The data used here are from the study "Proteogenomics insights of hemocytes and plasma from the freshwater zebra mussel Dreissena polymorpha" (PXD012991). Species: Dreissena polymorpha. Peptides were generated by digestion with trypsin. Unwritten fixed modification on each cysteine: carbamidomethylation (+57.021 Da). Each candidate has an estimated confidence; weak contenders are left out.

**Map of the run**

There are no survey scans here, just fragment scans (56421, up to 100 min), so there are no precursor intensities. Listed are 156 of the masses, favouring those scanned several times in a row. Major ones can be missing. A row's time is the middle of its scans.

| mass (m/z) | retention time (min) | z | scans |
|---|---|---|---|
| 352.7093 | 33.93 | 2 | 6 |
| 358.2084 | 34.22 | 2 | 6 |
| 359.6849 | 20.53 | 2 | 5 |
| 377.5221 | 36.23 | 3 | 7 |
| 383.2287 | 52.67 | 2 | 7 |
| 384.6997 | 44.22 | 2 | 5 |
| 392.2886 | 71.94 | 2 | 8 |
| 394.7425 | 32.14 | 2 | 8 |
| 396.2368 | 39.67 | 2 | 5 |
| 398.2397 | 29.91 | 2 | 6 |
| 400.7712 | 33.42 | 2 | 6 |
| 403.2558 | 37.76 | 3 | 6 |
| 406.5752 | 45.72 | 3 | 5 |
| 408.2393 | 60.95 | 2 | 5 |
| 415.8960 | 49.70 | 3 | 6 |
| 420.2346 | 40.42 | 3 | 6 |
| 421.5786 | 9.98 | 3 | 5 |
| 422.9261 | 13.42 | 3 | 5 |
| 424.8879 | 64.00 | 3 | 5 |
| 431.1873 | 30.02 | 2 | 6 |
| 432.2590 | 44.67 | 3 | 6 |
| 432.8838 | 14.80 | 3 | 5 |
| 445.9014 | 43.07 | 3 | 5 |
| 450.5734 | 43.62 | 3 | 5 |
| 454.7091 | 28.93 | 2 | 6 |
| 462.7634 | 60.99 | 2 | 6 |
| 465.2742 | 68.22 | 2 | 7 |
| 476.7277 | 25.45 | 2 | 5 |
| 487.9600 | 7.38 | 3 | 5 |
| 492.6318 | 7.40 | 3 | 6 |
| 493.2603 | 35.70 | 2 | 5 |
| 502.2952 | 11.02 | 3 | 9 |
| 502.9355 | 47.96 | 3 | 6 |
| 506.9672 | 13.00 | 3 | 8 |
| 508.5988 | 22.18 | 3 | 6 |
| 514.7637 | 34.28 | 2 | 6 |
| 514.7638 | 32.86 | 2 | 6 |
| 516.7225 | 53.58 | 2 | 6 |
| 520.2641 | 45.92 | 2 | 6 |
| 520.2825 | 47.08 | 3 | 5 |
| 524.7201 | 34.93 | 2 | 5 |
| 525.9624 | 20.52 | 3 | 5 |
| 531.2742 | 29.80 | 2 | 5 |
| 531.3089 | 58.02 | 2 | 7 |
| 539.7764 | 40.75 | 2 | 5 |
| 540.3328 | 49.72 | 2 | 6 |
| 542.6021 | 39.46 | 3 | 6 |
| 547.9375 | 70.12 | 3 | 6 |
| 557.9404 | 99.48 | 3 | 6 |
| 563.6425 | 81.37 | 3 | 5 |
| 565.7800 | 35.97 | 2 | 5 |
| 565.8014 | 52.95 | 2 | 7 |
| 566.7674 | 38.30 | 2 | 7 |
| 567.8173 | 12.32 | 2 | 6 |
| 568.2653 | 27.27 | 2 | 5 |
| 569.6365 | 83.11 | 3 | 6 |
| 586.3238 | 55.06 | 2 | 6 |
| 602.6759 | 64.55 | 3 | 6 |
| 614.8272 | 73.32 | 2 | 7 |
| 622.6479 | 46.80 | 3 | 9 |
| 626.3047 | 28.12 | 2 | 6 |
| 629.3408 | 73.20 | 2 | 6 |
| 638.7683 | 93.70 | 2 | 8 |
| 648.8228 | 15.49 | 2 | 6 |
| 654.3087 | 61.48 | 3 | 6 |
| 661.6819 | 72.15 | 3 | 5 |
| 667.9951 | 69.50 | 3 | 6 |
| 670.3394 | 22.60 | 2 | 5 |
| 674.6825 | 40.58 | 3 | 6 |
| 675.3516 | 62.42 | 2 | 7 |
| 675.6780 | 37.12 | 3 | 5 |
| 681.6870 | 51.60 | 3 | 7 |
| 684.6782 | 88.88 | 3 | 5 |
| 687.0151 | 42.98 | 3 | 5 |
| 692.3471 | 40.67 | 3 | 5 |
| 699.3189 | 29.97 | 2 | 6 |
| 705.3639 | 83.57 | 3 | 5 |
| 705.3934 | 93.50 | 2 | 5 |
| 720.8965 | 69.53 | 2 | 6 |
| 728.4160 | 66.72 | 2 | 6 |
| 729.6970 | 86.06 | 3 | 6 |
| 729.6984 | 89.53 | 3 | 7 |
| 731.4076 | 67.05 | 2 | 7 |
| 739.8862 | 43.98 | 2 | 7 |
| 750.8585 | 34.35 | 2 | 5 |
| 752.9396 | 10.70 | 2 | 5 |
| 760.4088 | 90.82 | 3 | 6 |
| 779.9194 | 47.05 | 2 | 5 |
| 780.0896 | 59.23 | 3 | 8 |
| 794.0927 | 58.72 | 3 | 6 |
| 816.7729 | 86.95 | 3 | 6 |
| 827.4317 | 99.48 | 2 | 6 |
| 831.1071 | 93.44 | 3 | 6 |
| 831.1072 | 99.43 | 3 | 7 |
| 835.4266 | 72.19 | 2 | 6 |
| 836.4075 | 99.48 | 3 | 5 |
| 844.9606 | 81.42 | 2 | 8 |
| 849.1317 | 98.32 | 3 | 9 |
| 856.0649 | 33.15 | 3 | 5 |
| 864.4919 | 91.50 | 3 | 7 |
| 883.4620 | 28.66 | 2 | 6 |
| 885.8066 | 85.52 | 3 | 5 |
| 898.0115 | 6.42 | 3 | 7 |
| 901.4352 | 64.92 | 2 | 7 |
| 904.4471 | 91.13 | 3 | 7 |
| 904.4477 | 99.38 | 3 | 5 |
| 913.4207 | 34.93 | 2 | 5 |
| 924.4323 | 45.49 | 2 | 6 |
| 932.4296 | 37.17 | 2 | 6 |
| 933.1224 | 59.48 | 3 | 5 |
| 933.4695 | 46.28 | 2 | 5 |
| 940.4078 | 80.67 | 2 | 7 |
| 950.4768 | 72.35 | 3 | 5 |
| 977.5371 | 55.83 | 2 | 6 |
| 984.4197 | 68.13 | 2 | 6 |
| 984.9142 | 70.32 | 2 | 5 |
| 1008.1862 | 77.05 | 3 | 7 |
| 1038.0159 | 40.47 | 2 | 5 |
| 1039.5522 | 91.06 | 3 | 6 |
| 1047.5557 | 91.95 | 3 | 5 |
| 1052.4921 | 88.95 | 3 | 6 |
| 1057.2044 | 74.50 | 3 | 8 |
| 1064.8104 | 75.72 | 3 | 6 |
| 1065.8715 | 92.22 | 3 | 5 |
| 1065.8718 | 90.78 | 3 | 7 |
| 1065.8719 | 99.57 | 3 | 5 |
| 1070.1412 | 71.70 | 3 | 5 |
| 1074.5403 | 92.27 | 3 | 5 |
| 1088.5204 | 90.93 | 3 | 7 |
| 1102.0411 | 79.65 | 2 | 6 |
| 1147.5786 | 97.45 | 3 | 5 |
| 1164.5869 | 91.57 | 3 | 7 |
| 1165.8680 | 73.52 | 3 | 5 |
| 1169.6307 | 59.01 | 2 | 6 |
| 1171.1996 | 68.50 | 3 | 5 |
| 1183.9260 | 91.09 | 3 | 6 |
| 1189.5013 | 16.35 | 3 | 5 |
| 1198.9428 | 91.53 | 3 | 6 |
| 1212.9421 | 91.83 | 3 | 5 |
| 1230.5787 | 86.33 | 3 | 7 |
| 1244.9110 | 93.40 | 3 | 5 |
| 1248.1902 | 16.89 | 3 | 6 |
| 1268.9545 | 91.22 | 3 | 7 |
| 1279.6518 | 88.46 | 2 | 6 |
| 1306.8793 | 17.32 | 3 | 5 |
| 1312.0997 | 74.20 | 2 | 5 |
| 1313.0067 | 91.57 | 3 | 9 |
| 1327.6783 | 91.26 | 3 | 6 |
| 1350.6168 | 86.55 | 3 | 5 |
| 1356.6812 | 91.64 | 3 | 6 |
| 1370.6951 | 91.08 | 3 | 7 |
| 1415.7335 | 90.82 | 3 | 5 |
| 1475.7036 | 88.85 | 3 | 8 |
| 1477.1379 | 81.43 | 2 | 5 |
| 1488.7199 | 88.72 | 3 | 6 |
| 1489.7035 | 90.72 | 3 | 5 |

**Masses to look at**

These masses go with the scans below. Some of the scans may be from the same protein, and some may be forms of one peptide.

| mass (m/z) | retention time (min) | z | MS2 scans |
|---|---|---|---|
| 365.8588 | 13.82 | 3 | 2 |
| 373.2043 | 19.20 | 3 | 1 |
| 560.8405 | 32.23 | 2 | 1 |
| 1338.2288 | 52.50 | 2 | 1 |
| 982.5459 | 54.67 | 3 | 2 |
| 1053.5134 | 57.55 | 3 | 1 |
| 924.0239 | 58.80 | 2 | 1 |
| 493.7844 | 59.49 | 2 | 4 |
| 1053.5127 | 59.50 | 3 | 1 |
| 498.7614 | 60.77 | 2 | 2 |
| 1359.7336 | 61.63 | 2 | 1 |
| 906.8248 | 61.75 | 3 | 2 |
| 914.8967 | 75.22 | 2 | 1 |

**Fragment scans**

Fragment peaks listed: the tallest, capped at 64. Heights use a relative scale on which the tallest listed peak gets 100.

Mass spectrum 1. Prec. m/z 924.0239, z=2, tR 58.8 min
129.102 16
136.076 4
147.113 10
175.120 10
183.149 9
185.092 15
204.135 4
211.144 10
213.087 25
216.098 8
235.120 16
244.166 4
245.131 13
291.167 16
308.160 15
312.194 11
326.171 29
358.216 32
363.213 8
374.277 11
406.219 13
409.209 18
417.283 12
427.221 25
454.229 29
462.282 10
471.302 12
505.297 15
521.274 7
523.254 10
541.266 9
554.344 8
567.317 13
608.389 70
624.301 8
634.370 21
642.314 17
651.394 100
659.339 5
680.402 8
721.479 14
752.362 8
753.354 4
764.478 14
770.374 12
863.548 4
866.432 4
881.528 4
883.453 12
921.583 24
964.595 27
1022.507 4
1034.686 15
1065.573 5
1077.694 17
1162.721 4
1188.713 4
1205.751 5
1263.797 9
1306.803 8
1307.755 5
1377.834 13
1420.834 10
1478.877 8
Peak identities: y1+ 147.113 | y3+ 417.283 | y4+ 554.344 | y5+ 651.394 | y6+ 764.478 | y7+ 863.548 | y8+ 964.595 | y9+ 1077.694 | y10+ 1205.751 | y11+ 1306.803 | y12+ 1420.834 | b2+ 213.087 | b3+ 326.171 | b4+ 427.221 | b5+ 541.266 | b6+ 642.314 | b7+ 770.374 | b8+ 883.453 | y1-H2O+ 129.102 | y5-NH3+ 634.370 | y10-NH3+ 1188.713 | b3-H2O+ 308.160 | b4-H2O+ 409.209 | b5-H2O+ 523.254 | b6-H2O+ 624.301 | b7-H2O+ 752.362 | b7-NH3+ 753.354 | b8-NH3+ 866.432 | b10-H2O+ 1065.573 | a2+ 185.092 | internal-PL-CO 183.149 | internal-PL 211.144 | internal-TN 216.098 | internal-PH 235.120 | internal-PLT 312.194 | internal-PHK(+43.01) 406.219
Assignment: DPLTNTQITVIPHK(+43.01)VK (fairly high, 85%)
From: Uncharacterized protein (DPMN_037776, A0A9D4RML7)

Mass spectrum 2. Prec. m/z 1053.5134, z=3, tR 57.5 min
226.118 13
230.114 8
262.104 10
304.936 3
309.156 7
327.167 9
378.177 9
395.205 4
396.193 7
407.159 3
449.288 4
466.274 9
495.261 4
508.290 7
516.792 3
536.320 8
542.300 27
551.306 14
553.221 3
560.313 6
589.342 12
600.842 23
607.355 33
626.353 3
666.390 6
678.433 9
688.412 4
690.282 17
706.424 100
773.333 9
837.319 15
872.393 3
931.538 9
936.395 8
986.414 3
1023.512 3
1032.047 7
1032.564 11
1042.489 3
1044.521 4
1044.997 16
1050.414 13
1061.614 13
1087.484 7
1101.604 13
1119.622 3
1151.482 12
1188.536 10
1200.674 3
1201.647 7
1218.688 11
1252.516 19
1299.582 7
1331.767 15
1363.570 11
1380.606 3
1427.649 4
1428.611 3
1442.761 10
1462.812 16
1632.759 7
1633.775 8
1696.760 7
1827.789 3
Peak identities: y2+ 262.104 | y5+ 553.221 | y6+ 690.282 | y7+ 837.319 | y8+ 936.395 | y9+ 1050.414 | y10+ 1151.482 | y11+ 1252.516 | y12+ 1380.606 | y16+ 1827.789 | b4+ 449.288 | b5+ 536.320 | b6+ 607.355 | b7+ 706.424 | b9+ 931.538 | b9++ 466.274 | b10++ 516.792 | b11+ 1119.622 | b11++ 560.313 | b12+ 1218.688 | b13+ 1331.767 | b13++ 666.390 | b14+ 1462.812 | y3-H2O+ 407.159 | y8-CH4SO+ 872.393 | y10-CH4SO+ 1087.484 | y11-CH4SO+ 1188.536 | y12-NH3+ 1363.570 | b6-H2O+ 589.342 | b7-H2O+ 688.412 | b10-NH3++ 508.290 | b11-H2O+ 1101.604 | b11-H2O++ 551.306 | b12-H2O+ 1200.674 | b12-NH3+ 1201.647 | b12-H2O++ 600.842 | a7+ 678.433 | internal-PQ 226.118 | internal-QT 230.114 | internal-PQT-H2O 309.156 | internal-PQT 327.167 | internal-HSAV 395.205 | internal-PQTSVL 626.353
Assignment: VVIHSAVPQTSVLMSTQQTTNVM(+15.99)HAGYDQ (low, 50%) or VVIHSAVPQTSVIMSTQQTTNVM(+15.99)HAGYDQ (low, 50%)
From: Uncharacterized protein (DPMN_116174, A0A9D4QUH1)

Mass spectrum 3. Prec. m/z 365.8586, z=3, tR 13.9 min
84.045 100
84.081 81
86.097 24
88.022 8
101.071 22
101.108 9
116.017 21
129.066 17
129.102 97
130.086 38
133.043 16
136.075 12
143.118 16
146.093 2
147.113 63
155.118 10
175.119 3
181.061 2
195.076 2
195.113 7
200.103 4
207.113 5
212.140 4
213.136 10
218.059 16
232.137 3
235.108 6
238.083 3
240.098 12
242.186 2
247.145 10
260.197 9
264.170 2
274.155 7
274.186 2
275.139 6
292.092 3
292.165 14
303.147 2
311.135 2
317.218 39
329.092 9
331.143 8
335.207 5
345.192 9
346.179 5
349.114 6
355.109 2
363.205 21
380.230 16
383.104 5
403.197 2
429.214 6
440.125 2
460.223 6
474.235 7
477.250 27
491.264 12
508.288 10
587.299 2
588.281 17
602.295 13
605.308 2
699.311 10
Peak identities: y1+ 147.113 | y2+ 260.197 | y3+ 317.218 | y4+ 477.250 | y5+ 605.308 | b2+ 292.165 | b3+ 363.205 | b4+ 491.264 | y1-H2O+ 129.102 | y1-NH3+ 130.086 | y2-H2O+ 242.186 | y4-NH3+ 460.223 | y5-NH3+ 588.281 | b2-H2O+ 274.155 | b2-NH3+ 275.139 | b3-H2O+ 345.192 | b3-NH3+ 346.179 | b4-NH3+ 474.235 | b5-NH3+ 602.295 | a1+ 101.108 | a2+ 264.170 | a3+ 335.207 | internal-CGL 331.143 | Q-NH3 immonium 84.045 | K-NH3 immonium 84.081 | L/I immonium 86.097 | Q immonium 101.071 | C(cam) immonium 133.043 | Y immonium 136.075
Assignment: KYAQQCGLK (high, 99%)
From: Uncharacterized protein (DPMN_037776, A0A9D4RML7)

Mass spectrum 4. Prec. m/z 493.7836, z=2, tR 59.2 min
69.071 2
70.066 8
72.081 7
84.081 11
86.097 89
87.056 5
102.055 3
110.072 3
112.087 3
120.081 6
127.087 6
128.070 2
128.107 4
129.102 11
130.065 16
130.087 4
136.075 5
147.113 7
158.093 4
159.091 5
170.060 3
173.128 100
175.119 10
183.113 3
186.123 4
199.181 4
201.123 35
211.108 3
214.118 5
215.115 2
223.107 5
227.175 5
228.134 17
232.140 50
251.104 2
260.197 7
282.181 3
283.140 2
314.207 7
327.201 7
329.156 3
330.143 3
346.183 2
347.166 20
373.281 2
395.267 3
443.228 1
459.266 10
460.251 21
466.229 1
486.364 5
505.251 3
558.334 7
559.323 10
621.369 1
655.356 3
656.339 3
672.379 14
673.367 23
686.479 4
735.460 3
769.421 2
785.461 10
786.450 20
Peak identities: y1+ 175.119 | y2+ 232.140 | y3+ 347.166 | y4+ 460.251 | y5+ 559.323 | y6+ 673.367 | y7+ 786.450 | b2+ 201.123 | b3+ 314.207 | y1-NH3+ 158.093 | y2-NH3+ 215.115 | y3-H2O+ 329.156 | y3-NH3+ 330.143 | y4-NH3+ 443.228 | y6-NH3+ 656.339 | y7-NH3+ 769.421 | b2-H2O+ 183.113 | a2+ 173.128 | internal-NV-CO 186.123 | internal-II-CO 199.181 | internal-NV 214.118 | internal-II 227.175 | internal-IN 228.134 | internal-INV 327.201 | V immonium 72.081 | L/I immonium 86.097 | N immonium 87.056 | R-NH3 immonium 112.087
Assignment: SIINVLN(+0.98)GR (high, 99%)
From: Uncharacterized protein (DPMN_037776, A0A9D4RML7)

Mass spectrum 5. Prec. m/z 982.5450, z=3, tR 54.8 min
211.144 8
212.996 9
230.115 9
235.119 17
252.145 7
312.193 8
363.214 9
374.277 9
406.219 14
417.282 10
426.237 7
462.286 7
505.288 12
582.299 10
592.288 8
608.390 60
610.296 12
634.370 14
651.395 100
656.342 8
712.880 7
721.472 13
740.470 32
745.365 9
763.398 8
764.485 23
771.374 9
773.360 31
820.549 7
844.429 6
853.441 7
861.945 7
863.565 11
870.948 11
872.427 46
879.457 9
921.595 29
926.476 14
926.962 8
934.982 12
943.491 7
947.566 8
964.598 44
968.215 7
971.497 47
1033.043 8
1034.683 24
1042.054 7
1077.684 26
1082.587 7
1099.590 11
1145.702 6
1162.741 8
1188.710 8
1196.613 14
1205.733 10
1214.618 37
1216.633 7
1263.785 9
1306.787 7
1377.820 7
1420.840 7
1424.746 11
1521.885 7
Against scan 1, this peptide measures about 1098.58 Da heavier. Recurring here: that scan's y3+, y5+, y6+, y8+, y9+, y10+, y11+ and y12+. Shifted by that mass: scan 1's b3+ to 1424.746 (b14+ here).
Peak identities: y3+ 417.282 | y5+ 651.395 | y6+ 764.485 | y8+ 964.598 | y9+ 1077.684 | y10+ 1205.733 | y11+ 1306.787 | y12+ 1420.840 | y13+ 1521.885 | b7+ 610.296 | b8+ 773.360 | b9+ 872.427 | b10+ 971.497 | b11+ 1099.590 | b12+ 1214.618 | b13++ 656.342 | b14+ 1424.746 | b14++ 712.880 | b15++ 763.398 | b17++ 870.948 | b18++ 934.982 | b20++ 1042.054 | y5-NH3+ 634.370 | y8-NH3+ 947.566 | y10-NH3+ 1188.710 | b7-H2O+ 592.288 | b12-H2O+ 1196.613 | b17-H2O++ 861.945 | b18-NH3++ 926.476 | b20-H2O++ 1033.043 | b21-H2O++ 1082.587 | a7+ 582.299 | a8+ 745.365 | a9+ 844.429 | internal-PL 211.144 | internal-TQ 230.115 | internal-PH 235.119 | internal-PLT 312.193 | internal-PHK(+43.01) 406.219 | internal-PLTN 426.237 | internal-PHK(+43.01)V 505.288
Assignment: VTAGGSHYVVKDPLTNTQITVIPHK(+43.01)VK (fairly high, 85%)
From: Uncharacterized protein (DPMN_037776, A0A9D4RML7)

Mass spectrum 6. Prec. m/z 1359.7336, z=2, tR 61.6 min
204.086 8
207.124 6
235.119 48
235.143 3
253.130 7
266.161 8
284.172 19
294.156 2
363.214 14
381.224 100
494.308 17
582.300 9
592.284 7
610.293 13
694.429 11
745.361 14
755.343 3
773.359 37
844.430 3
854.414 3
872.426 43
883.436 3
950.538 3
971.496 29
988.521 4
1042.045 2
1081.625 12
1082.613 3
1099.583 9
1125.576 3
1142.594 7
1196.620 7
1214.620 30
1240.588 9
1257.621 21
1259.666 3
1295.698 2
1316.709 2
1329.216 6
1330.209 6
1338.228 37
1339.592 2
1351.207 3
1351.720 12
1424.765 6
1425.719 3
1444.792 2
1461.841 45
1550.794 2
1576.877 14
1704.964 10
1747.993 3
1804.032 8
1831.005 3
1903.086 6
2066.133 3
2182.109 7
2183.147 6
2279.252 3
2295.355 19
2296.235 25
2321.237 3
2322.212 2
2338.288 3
Peak identities: y2+ 284.172 | y3+ 381.224 | y4+ 494.308 | y6+ 694.429 | y13+ 1461.841 | y14+ 1576.877 | y23++ 1259.666 | b7+ 610.293 | b8+ 773.359 | b9+ 872.426 | b10+ 971.496 | b11+ 1142.594 | b12+ 1257.621 | y2-H2O+ 266.161 | y3-H2O+ 363.214 | b7-H2O+ 592.284 | b8-H2O+ 755.343 | b9-H2O+ 854.414 | b11-NH3+ 1125.576 | b12-NH3+ 1240.588 | b15-H2O+ 1550.794 | a7+ 582.300 | a8+ 745.361 | a9+ 844.430 | prec-NH3++ 1351.207 | internal-PH-CO 207.124 | internal-PH 235.119
Assignment: VTAGGSHYVVK(+43.01)DPLTNTQITVIPHK (low, 40%)
From: Uncharacterized protein (DPMN_037776, A0A9D4RML7), if the peptide is right

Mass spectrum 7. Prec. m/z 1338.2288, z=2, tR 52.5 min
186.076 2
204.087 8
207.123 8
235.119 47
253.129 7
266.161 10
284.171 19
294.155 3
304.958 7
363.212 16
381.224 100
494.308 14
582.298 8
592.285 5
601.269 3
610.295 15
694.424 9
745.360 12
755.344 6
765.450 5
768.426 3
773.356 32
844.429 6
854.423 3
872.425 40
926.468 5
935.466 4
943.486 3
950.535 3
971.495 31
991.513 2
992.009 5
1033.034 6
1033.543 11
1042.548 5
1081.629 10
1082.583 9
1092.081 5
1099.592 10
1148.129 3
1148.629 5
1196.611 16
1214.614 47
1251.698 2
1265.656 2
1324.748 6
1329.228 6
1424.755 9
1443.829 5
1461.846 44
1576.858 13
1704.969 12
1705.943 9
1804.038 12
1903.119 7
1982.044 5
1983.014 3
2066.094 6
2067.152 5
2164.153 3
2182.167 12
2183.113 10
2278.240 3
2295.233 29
Against scan 5, this peptide measures about 270.17 Da lighter. Recurring here: scan 5's b7+, b8+, b9+, b10+, b11+, b12+ and b14+. Shifted by that mass: scan 5's y5+ to 381.224 (y3+ here), y6+ to 494.308 (y4+ here), y8+ to 694.424 (y6+ here), y13+ to 1251.698 (y11+ here).
Peak identities: y2+ 284.171 | y3+ 381.224 | y4+ 494.308 | y6+ 694.424 | y11+ 1251.698 | y13+ 1461.846 | y14+ 1576.858 | y15+ 1704.969 | y16+ 1804.038 | y17+ 1903.119 | b7+ 610.295 | b8+ 773.356 | b9+ 872.425 | b10+ 971.495 | b11+ 1099.592 | b12+ 1214.614 | b14+ 1424.755 | b19+ 1982.044 | b19++ 991.513 | b21+ 2182.167 | b22+ 2295.233 | b22++ 1148.129 | y2-H2O+ 266.161 | y3-H2O+ 363.212 | y13-H2O+ 1443.829 | b7-H2O+ 592.285 | b8-H2O+ 755.344 | b9-H2O+ 854.423 | b12-H2O+ 1196.611 | b18-NH3++ 926.468 | b20-H2O++ 1033.034 | b20-NH3++ 1033.543 | b21-H2O+ 2164.153 | a7+ 582.298 | a8+ 745.360 | a9+ 844.429 | prec-H2O++ 1329.228 | internal-PH-CO 207.123 | internal-PH 235.119 | b19++ isotope 992.009 | b22++ isotope 1148.629
Assignment: VTAGGSHYVVKDPLTNTQITVIPHK (fairly high, 90%)
From: Uncharacterized protein (DPMN_037776, A0A9D4RML7)

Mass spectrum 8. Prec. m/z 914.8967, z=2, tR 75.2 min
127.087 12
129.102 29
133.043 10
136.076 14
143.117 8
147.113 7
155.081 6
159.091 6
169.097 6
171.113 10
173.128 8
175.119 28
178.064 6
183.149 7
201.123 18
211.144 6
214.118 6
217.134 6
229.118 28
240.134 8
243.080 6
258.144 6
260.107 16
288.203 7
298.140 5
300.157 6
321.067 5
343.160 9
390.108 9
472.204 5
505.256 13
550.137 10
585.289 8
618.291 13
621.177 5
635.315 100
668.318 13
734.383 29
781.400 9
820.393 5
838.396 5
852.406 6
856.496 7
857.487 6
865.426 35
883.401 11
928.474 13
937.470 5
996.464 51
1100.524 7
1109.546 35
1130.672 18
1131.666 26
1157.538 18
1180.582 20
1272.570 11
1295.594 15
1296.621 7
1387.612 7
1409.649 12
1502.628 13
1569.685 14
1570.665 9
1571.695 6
Peak identities: y1+ 175.119 | y5+ 635.315 | y6+ 734.383 | y7+ 865.426 | y8+ 996.464 | y9+ 1109.546 | y10+ 1180.582 | y12+ 1409.649 | y13+ 1569.685 | b2+ 260.107 | y5-NH3+ 618.291 | internal-DAL 300.157 | internal-CC 321.067 | internal-CND 390.108 | internal-CCND 550.137 | C(cam) immonium 133.043
Assignment: VCCNDALMMVPFSER (high, 99%)
From: Uncharacterized protein (DPMN_116174, A0A9D4QUH1)

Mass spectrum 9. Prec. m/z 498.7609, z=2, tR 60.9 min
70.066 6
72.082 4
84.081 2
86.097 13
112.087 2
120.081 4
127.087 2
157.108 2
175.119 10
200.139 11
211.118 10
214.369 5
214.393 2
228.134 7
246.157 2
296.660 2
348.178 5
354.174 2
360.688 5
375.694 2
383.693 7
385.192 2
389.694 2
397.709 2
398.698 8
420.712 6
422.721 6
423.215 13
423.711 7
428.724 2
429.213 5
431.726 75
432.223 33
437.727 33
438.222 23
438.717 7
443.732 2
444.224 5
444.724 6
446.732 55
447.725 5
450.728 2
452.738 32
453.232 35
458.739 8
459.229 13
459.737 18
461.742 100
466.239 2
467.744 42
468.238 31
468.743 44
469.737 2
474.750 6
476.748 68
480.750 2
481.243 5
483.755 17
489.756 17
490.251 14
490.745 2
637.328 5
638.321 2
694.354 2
Peak identities: -
Assignment: no peptide assigned

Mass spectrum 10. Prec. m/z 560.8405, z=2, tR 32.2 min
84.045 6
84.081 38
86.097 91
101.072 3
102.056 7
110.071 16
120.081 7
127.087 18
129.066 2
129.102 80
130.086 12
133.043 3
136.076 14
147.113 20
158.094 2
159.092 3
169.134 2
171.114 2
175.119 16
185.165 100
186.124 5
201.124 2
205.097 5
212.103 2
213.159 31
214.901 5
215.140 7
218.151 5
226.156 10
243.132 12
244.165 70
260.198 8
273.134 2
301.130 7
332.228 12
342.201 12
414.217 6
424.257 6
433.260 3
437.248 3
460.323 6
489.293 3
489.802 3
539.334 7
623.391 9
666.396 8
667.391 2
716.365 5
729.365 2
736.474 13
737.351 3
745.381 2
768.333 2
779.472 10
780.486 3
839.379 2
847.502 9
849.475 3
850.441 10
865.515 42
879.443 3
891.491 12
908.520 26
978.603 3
Peak identities: -
Assignment: none found

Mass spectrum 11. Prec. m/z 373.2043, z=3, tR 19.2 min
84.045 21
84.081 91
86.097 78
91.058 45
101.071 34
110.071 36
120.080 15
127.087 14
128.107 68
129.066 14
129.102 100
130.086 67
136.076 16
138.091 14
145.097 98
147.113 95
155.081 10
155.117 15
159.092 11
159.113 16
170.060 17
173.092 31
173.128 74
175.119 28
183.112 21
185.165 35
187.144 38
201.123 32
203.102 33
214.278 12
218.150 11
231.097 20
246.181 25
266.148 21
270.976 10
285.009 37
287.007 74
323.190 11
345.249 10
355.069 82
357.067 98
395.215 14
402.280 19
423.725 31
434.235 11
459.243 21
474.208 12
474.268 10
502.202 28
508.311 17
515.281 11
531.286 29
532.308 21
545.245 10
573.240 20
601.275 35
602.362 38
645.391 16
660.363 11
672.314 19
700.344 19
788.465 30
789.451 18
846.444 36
Peak identities: y1+ 147.113 | y2+ 246.181 | y3+ 345.249 | y3++ 173.128 | y4+ 508.311 | y5++ 323.190 | y7++ 395.215 | y8+ 846.444 | y8++ 423.725 | y9++ 459.243 | b2+ 201.123 | y1-H2O+ 129.102 | y1-NH3+ 130.086 | b2-H2O+ 183.112 | K-NH3 immonium 84.081 | H immonium 110.071 | Y immonium 136.076
Assignment: VTAGGSHYVVK (high, 99%)
From: Uncharacterized protein (DPMN_037776, A0A9D4RML7)

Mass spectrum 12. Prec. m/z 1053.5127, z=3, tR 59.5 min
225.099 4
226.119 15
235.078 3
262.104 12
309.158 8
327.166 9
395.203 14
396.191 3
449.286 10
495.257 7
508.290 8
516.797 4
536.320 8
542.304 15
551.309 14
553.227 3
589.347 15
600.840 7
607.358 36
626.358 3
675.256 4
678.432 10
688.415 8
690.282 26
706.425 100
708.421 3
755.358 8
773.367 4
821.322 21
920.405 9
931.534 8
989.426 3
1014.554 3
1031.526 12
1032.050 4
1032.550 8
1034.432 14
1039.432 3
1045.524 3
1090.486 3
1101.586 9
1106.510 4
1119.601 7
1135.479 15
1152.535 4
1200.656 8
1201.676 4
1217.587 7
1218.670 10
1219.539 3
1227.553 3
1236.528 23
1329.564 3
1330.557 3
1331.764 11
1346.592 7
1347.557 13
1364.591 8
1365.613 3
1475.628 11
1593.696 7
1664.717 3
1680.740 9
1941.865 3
Peak identities: y2+ 262.104 | y5+ 553.227 | y6+ 690.282 | y7+ 821.322 | y8+ 920.405 | y9+ 1034.432 | y10+ 1135.479 | y11+ 1236.528 | y12+ 1364.591 | y14+ 1593.696 | y15+ 1680.740 | b4+ 449.286 | b5+ 536.320 | b6+ 607.358 | b7+ 706.425 | b9+ 931.534 | b10++ 516.797 | b11+ 1119.601 | b12+ 1218.670 | b13+ 1331.764 | y12-H2O+ 1346.592 | y12-NH3+ 1347.557 | y13-NH3+ 1475.628 | b6-H2O+ 589.347 | b7-H2O+ 688.415 | b10-H2O+ 1014.554 | b10-NH3++ 508.290 | b11-H2O+ 1101.586 | b11-H2O++ 551.309 | b12-H2O+ 1200.656 | b12-NH3+ 1201.676 | b12-H2O++ 600.840 | a7+ 678.432 | internal-HS 225.099 | internal-PQ 226.119 | internal-PQT-H2O 309.158 | internal-PQT 327.166 | internal-HSAV 395.203
Assignment: VVIHSAVPQTSVLM(+15.99)STQQTTNVMHAGYDQ (low, 50%) or VVIHSAVPQTSVIM(+15.99)STQQTTNVMHAGYDQ (low, 50%)
From: Uncharacterized protein (DPMN_116174, A0A9D4QUH1)

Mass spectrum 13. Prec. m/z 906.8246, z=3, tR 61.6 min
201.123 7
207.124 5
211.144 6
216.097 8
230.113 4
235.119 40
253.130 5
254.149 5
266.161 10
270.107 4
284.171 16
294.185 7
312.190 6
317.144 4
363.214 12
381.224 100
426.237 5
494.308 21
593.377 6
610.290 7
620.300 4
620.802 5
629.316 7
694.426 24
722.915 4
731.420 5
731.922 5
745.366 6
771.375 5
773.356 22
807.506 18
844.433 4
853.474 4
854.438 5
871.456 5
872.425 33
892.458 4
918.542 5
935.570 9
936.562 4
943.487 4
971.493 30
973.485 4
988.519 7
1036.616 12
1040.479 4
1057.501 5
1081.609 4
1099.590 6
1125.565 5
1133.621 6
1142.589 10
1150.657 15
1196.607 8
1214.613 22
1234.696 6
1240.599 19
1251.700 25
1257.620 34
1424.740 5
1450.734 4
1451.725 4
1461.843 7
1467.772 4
Compared with scan 7, the neutral mass is about 43.01 Da heavier. The peaks in common include that scan's b9+, b10+, y2+, y3+, y4+, y6+, y11+ and y13+. Moved by the same mass: that scan's b11+ to 1142.589, b12+ to 1257.620, b14+ to 1467.772.
Peak identities: y2+ 284.171 | y3+ 381.224 | y4+ 494.308 | y5+ 593.377 | y6+ 694.426 | y7+ 807.506 | y8+ 935.570 | y9+ 1036.616 | y10+ 1150.657 | y11+ 1251.700 | y13+ 1461.843 | y13++ 731.420 | b2+ 201.123 | b7+ 610.290 | b8+ 773.356 | b9+ 872.425 | b10+ 971.493 | b11+ 1142.589 | b12+ 1257.620 | b12++ 629.316 | b14+ 1467.772 | b17++ 892.458 | y2-H2O+ 266.161 | y3-H2O+ 363.214 | y8-NH3+ 918.542 | y10-NH3+ 1133.621 | y13-NH3++ 722.915 | b3-H2O+ 254.149 | b11-NH3+ 1125.565 | b12-NH3+ 1240.599 | b12-NH3++ 620.802 | b14-NH3+ 1450.734 | a8+ 745.366 | a9+ 844.433 | internal-PH-CO 207.124 | internal-PL 211.144 | internal-TN 216.097 | internal-TQ 230.113 | internal-PH 235.119 | internal-PLT 312.190 | internal-TNT 317.144 | internal-PLTN 426.237 | y13++ isotope 731.922
Assignment: VTAGGSHYVVK(+43.01)DPLTNTQITVIPHK (fairly high, 90%)
From: Uncharacterized protein (DPMN_037776, A0A9D4RML7)

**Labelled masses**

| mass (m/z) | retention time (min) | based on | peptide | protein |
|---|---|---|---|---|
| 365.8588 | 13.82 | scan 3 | KYAQQCGLK | Uncharacterized protein (A0A9D4RML7) |
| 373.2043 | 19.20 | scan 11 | VTAGGSHYVVK | Uncharacterized protein (A0A9D4RML7) |
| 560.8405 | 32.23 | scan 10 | no label | - |
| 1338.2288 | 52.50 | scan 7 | VTAGGSHYVVKDPLTNTQITVIPHK | Uncharacterized protein (A0A9D4RML7) |
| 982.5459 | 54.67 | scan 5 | VTAGGSHYVVKDPLTNTQITVIPHK(+43.01)VK | Uncharacterized protein (A0A9D4RML7) |
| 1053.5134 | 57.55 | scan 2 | VVIHSAVPQTSVLMSTQQTTNVM(+15.99)HAGYDQ (I or L uncertain) | Uncharacterized protein (A0A9D4QUH1) |
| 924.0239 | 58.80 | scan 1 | DPLTNTQITVIPHK(+43.01)VK | Uncharacterized protein (A0A9D4RML7) |
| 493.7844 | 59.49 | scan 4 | SIINVLN(+0.98)GR | Uncharacterized protein (A0A9D4RML7) |
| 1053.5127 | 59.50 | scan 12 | VVIHSAVPQTSVLM(+15.99)STQQTTNVMHAGYDQ (I or L uncertain) | Uncharacterized protein (A0A9D4QUH1) |
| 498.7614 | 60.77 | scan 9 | no label | - |
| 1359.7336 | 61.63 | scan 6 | VTAGGSHYVVK(+43.01)DPLTNTQITVIPHK (only a guess) | Uncharacterized protein (A0A9D4RML7), if the peptide is right |
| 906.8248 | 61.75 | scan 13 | VTAGGSHYVVK(+43.01)DPLTNTQITVIPHK | Uncharacterized protein (A0A9D4RML7) |
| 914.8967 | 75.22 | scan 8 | VCCNDALMMVPFSER | Uncharacterized protein (A0A9D4QUH1) |

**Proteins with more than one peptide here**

- Scans 1, 3, 4, 5, 7, 11 and 13: 6 peptides of Uncharacterized protein (DPMN_037776, A0A9D4RML7). These scans cover residues 63-98 and 105-113 of its 163 residues. Scan 6 may belong here too.
- Scans 2, 8 and 12: 2 peptides of Uncharacterized protein (DPMN_116174, A0A9D4QUH1). These scans cover residues 61-75 and 126-154 of its 154 residues.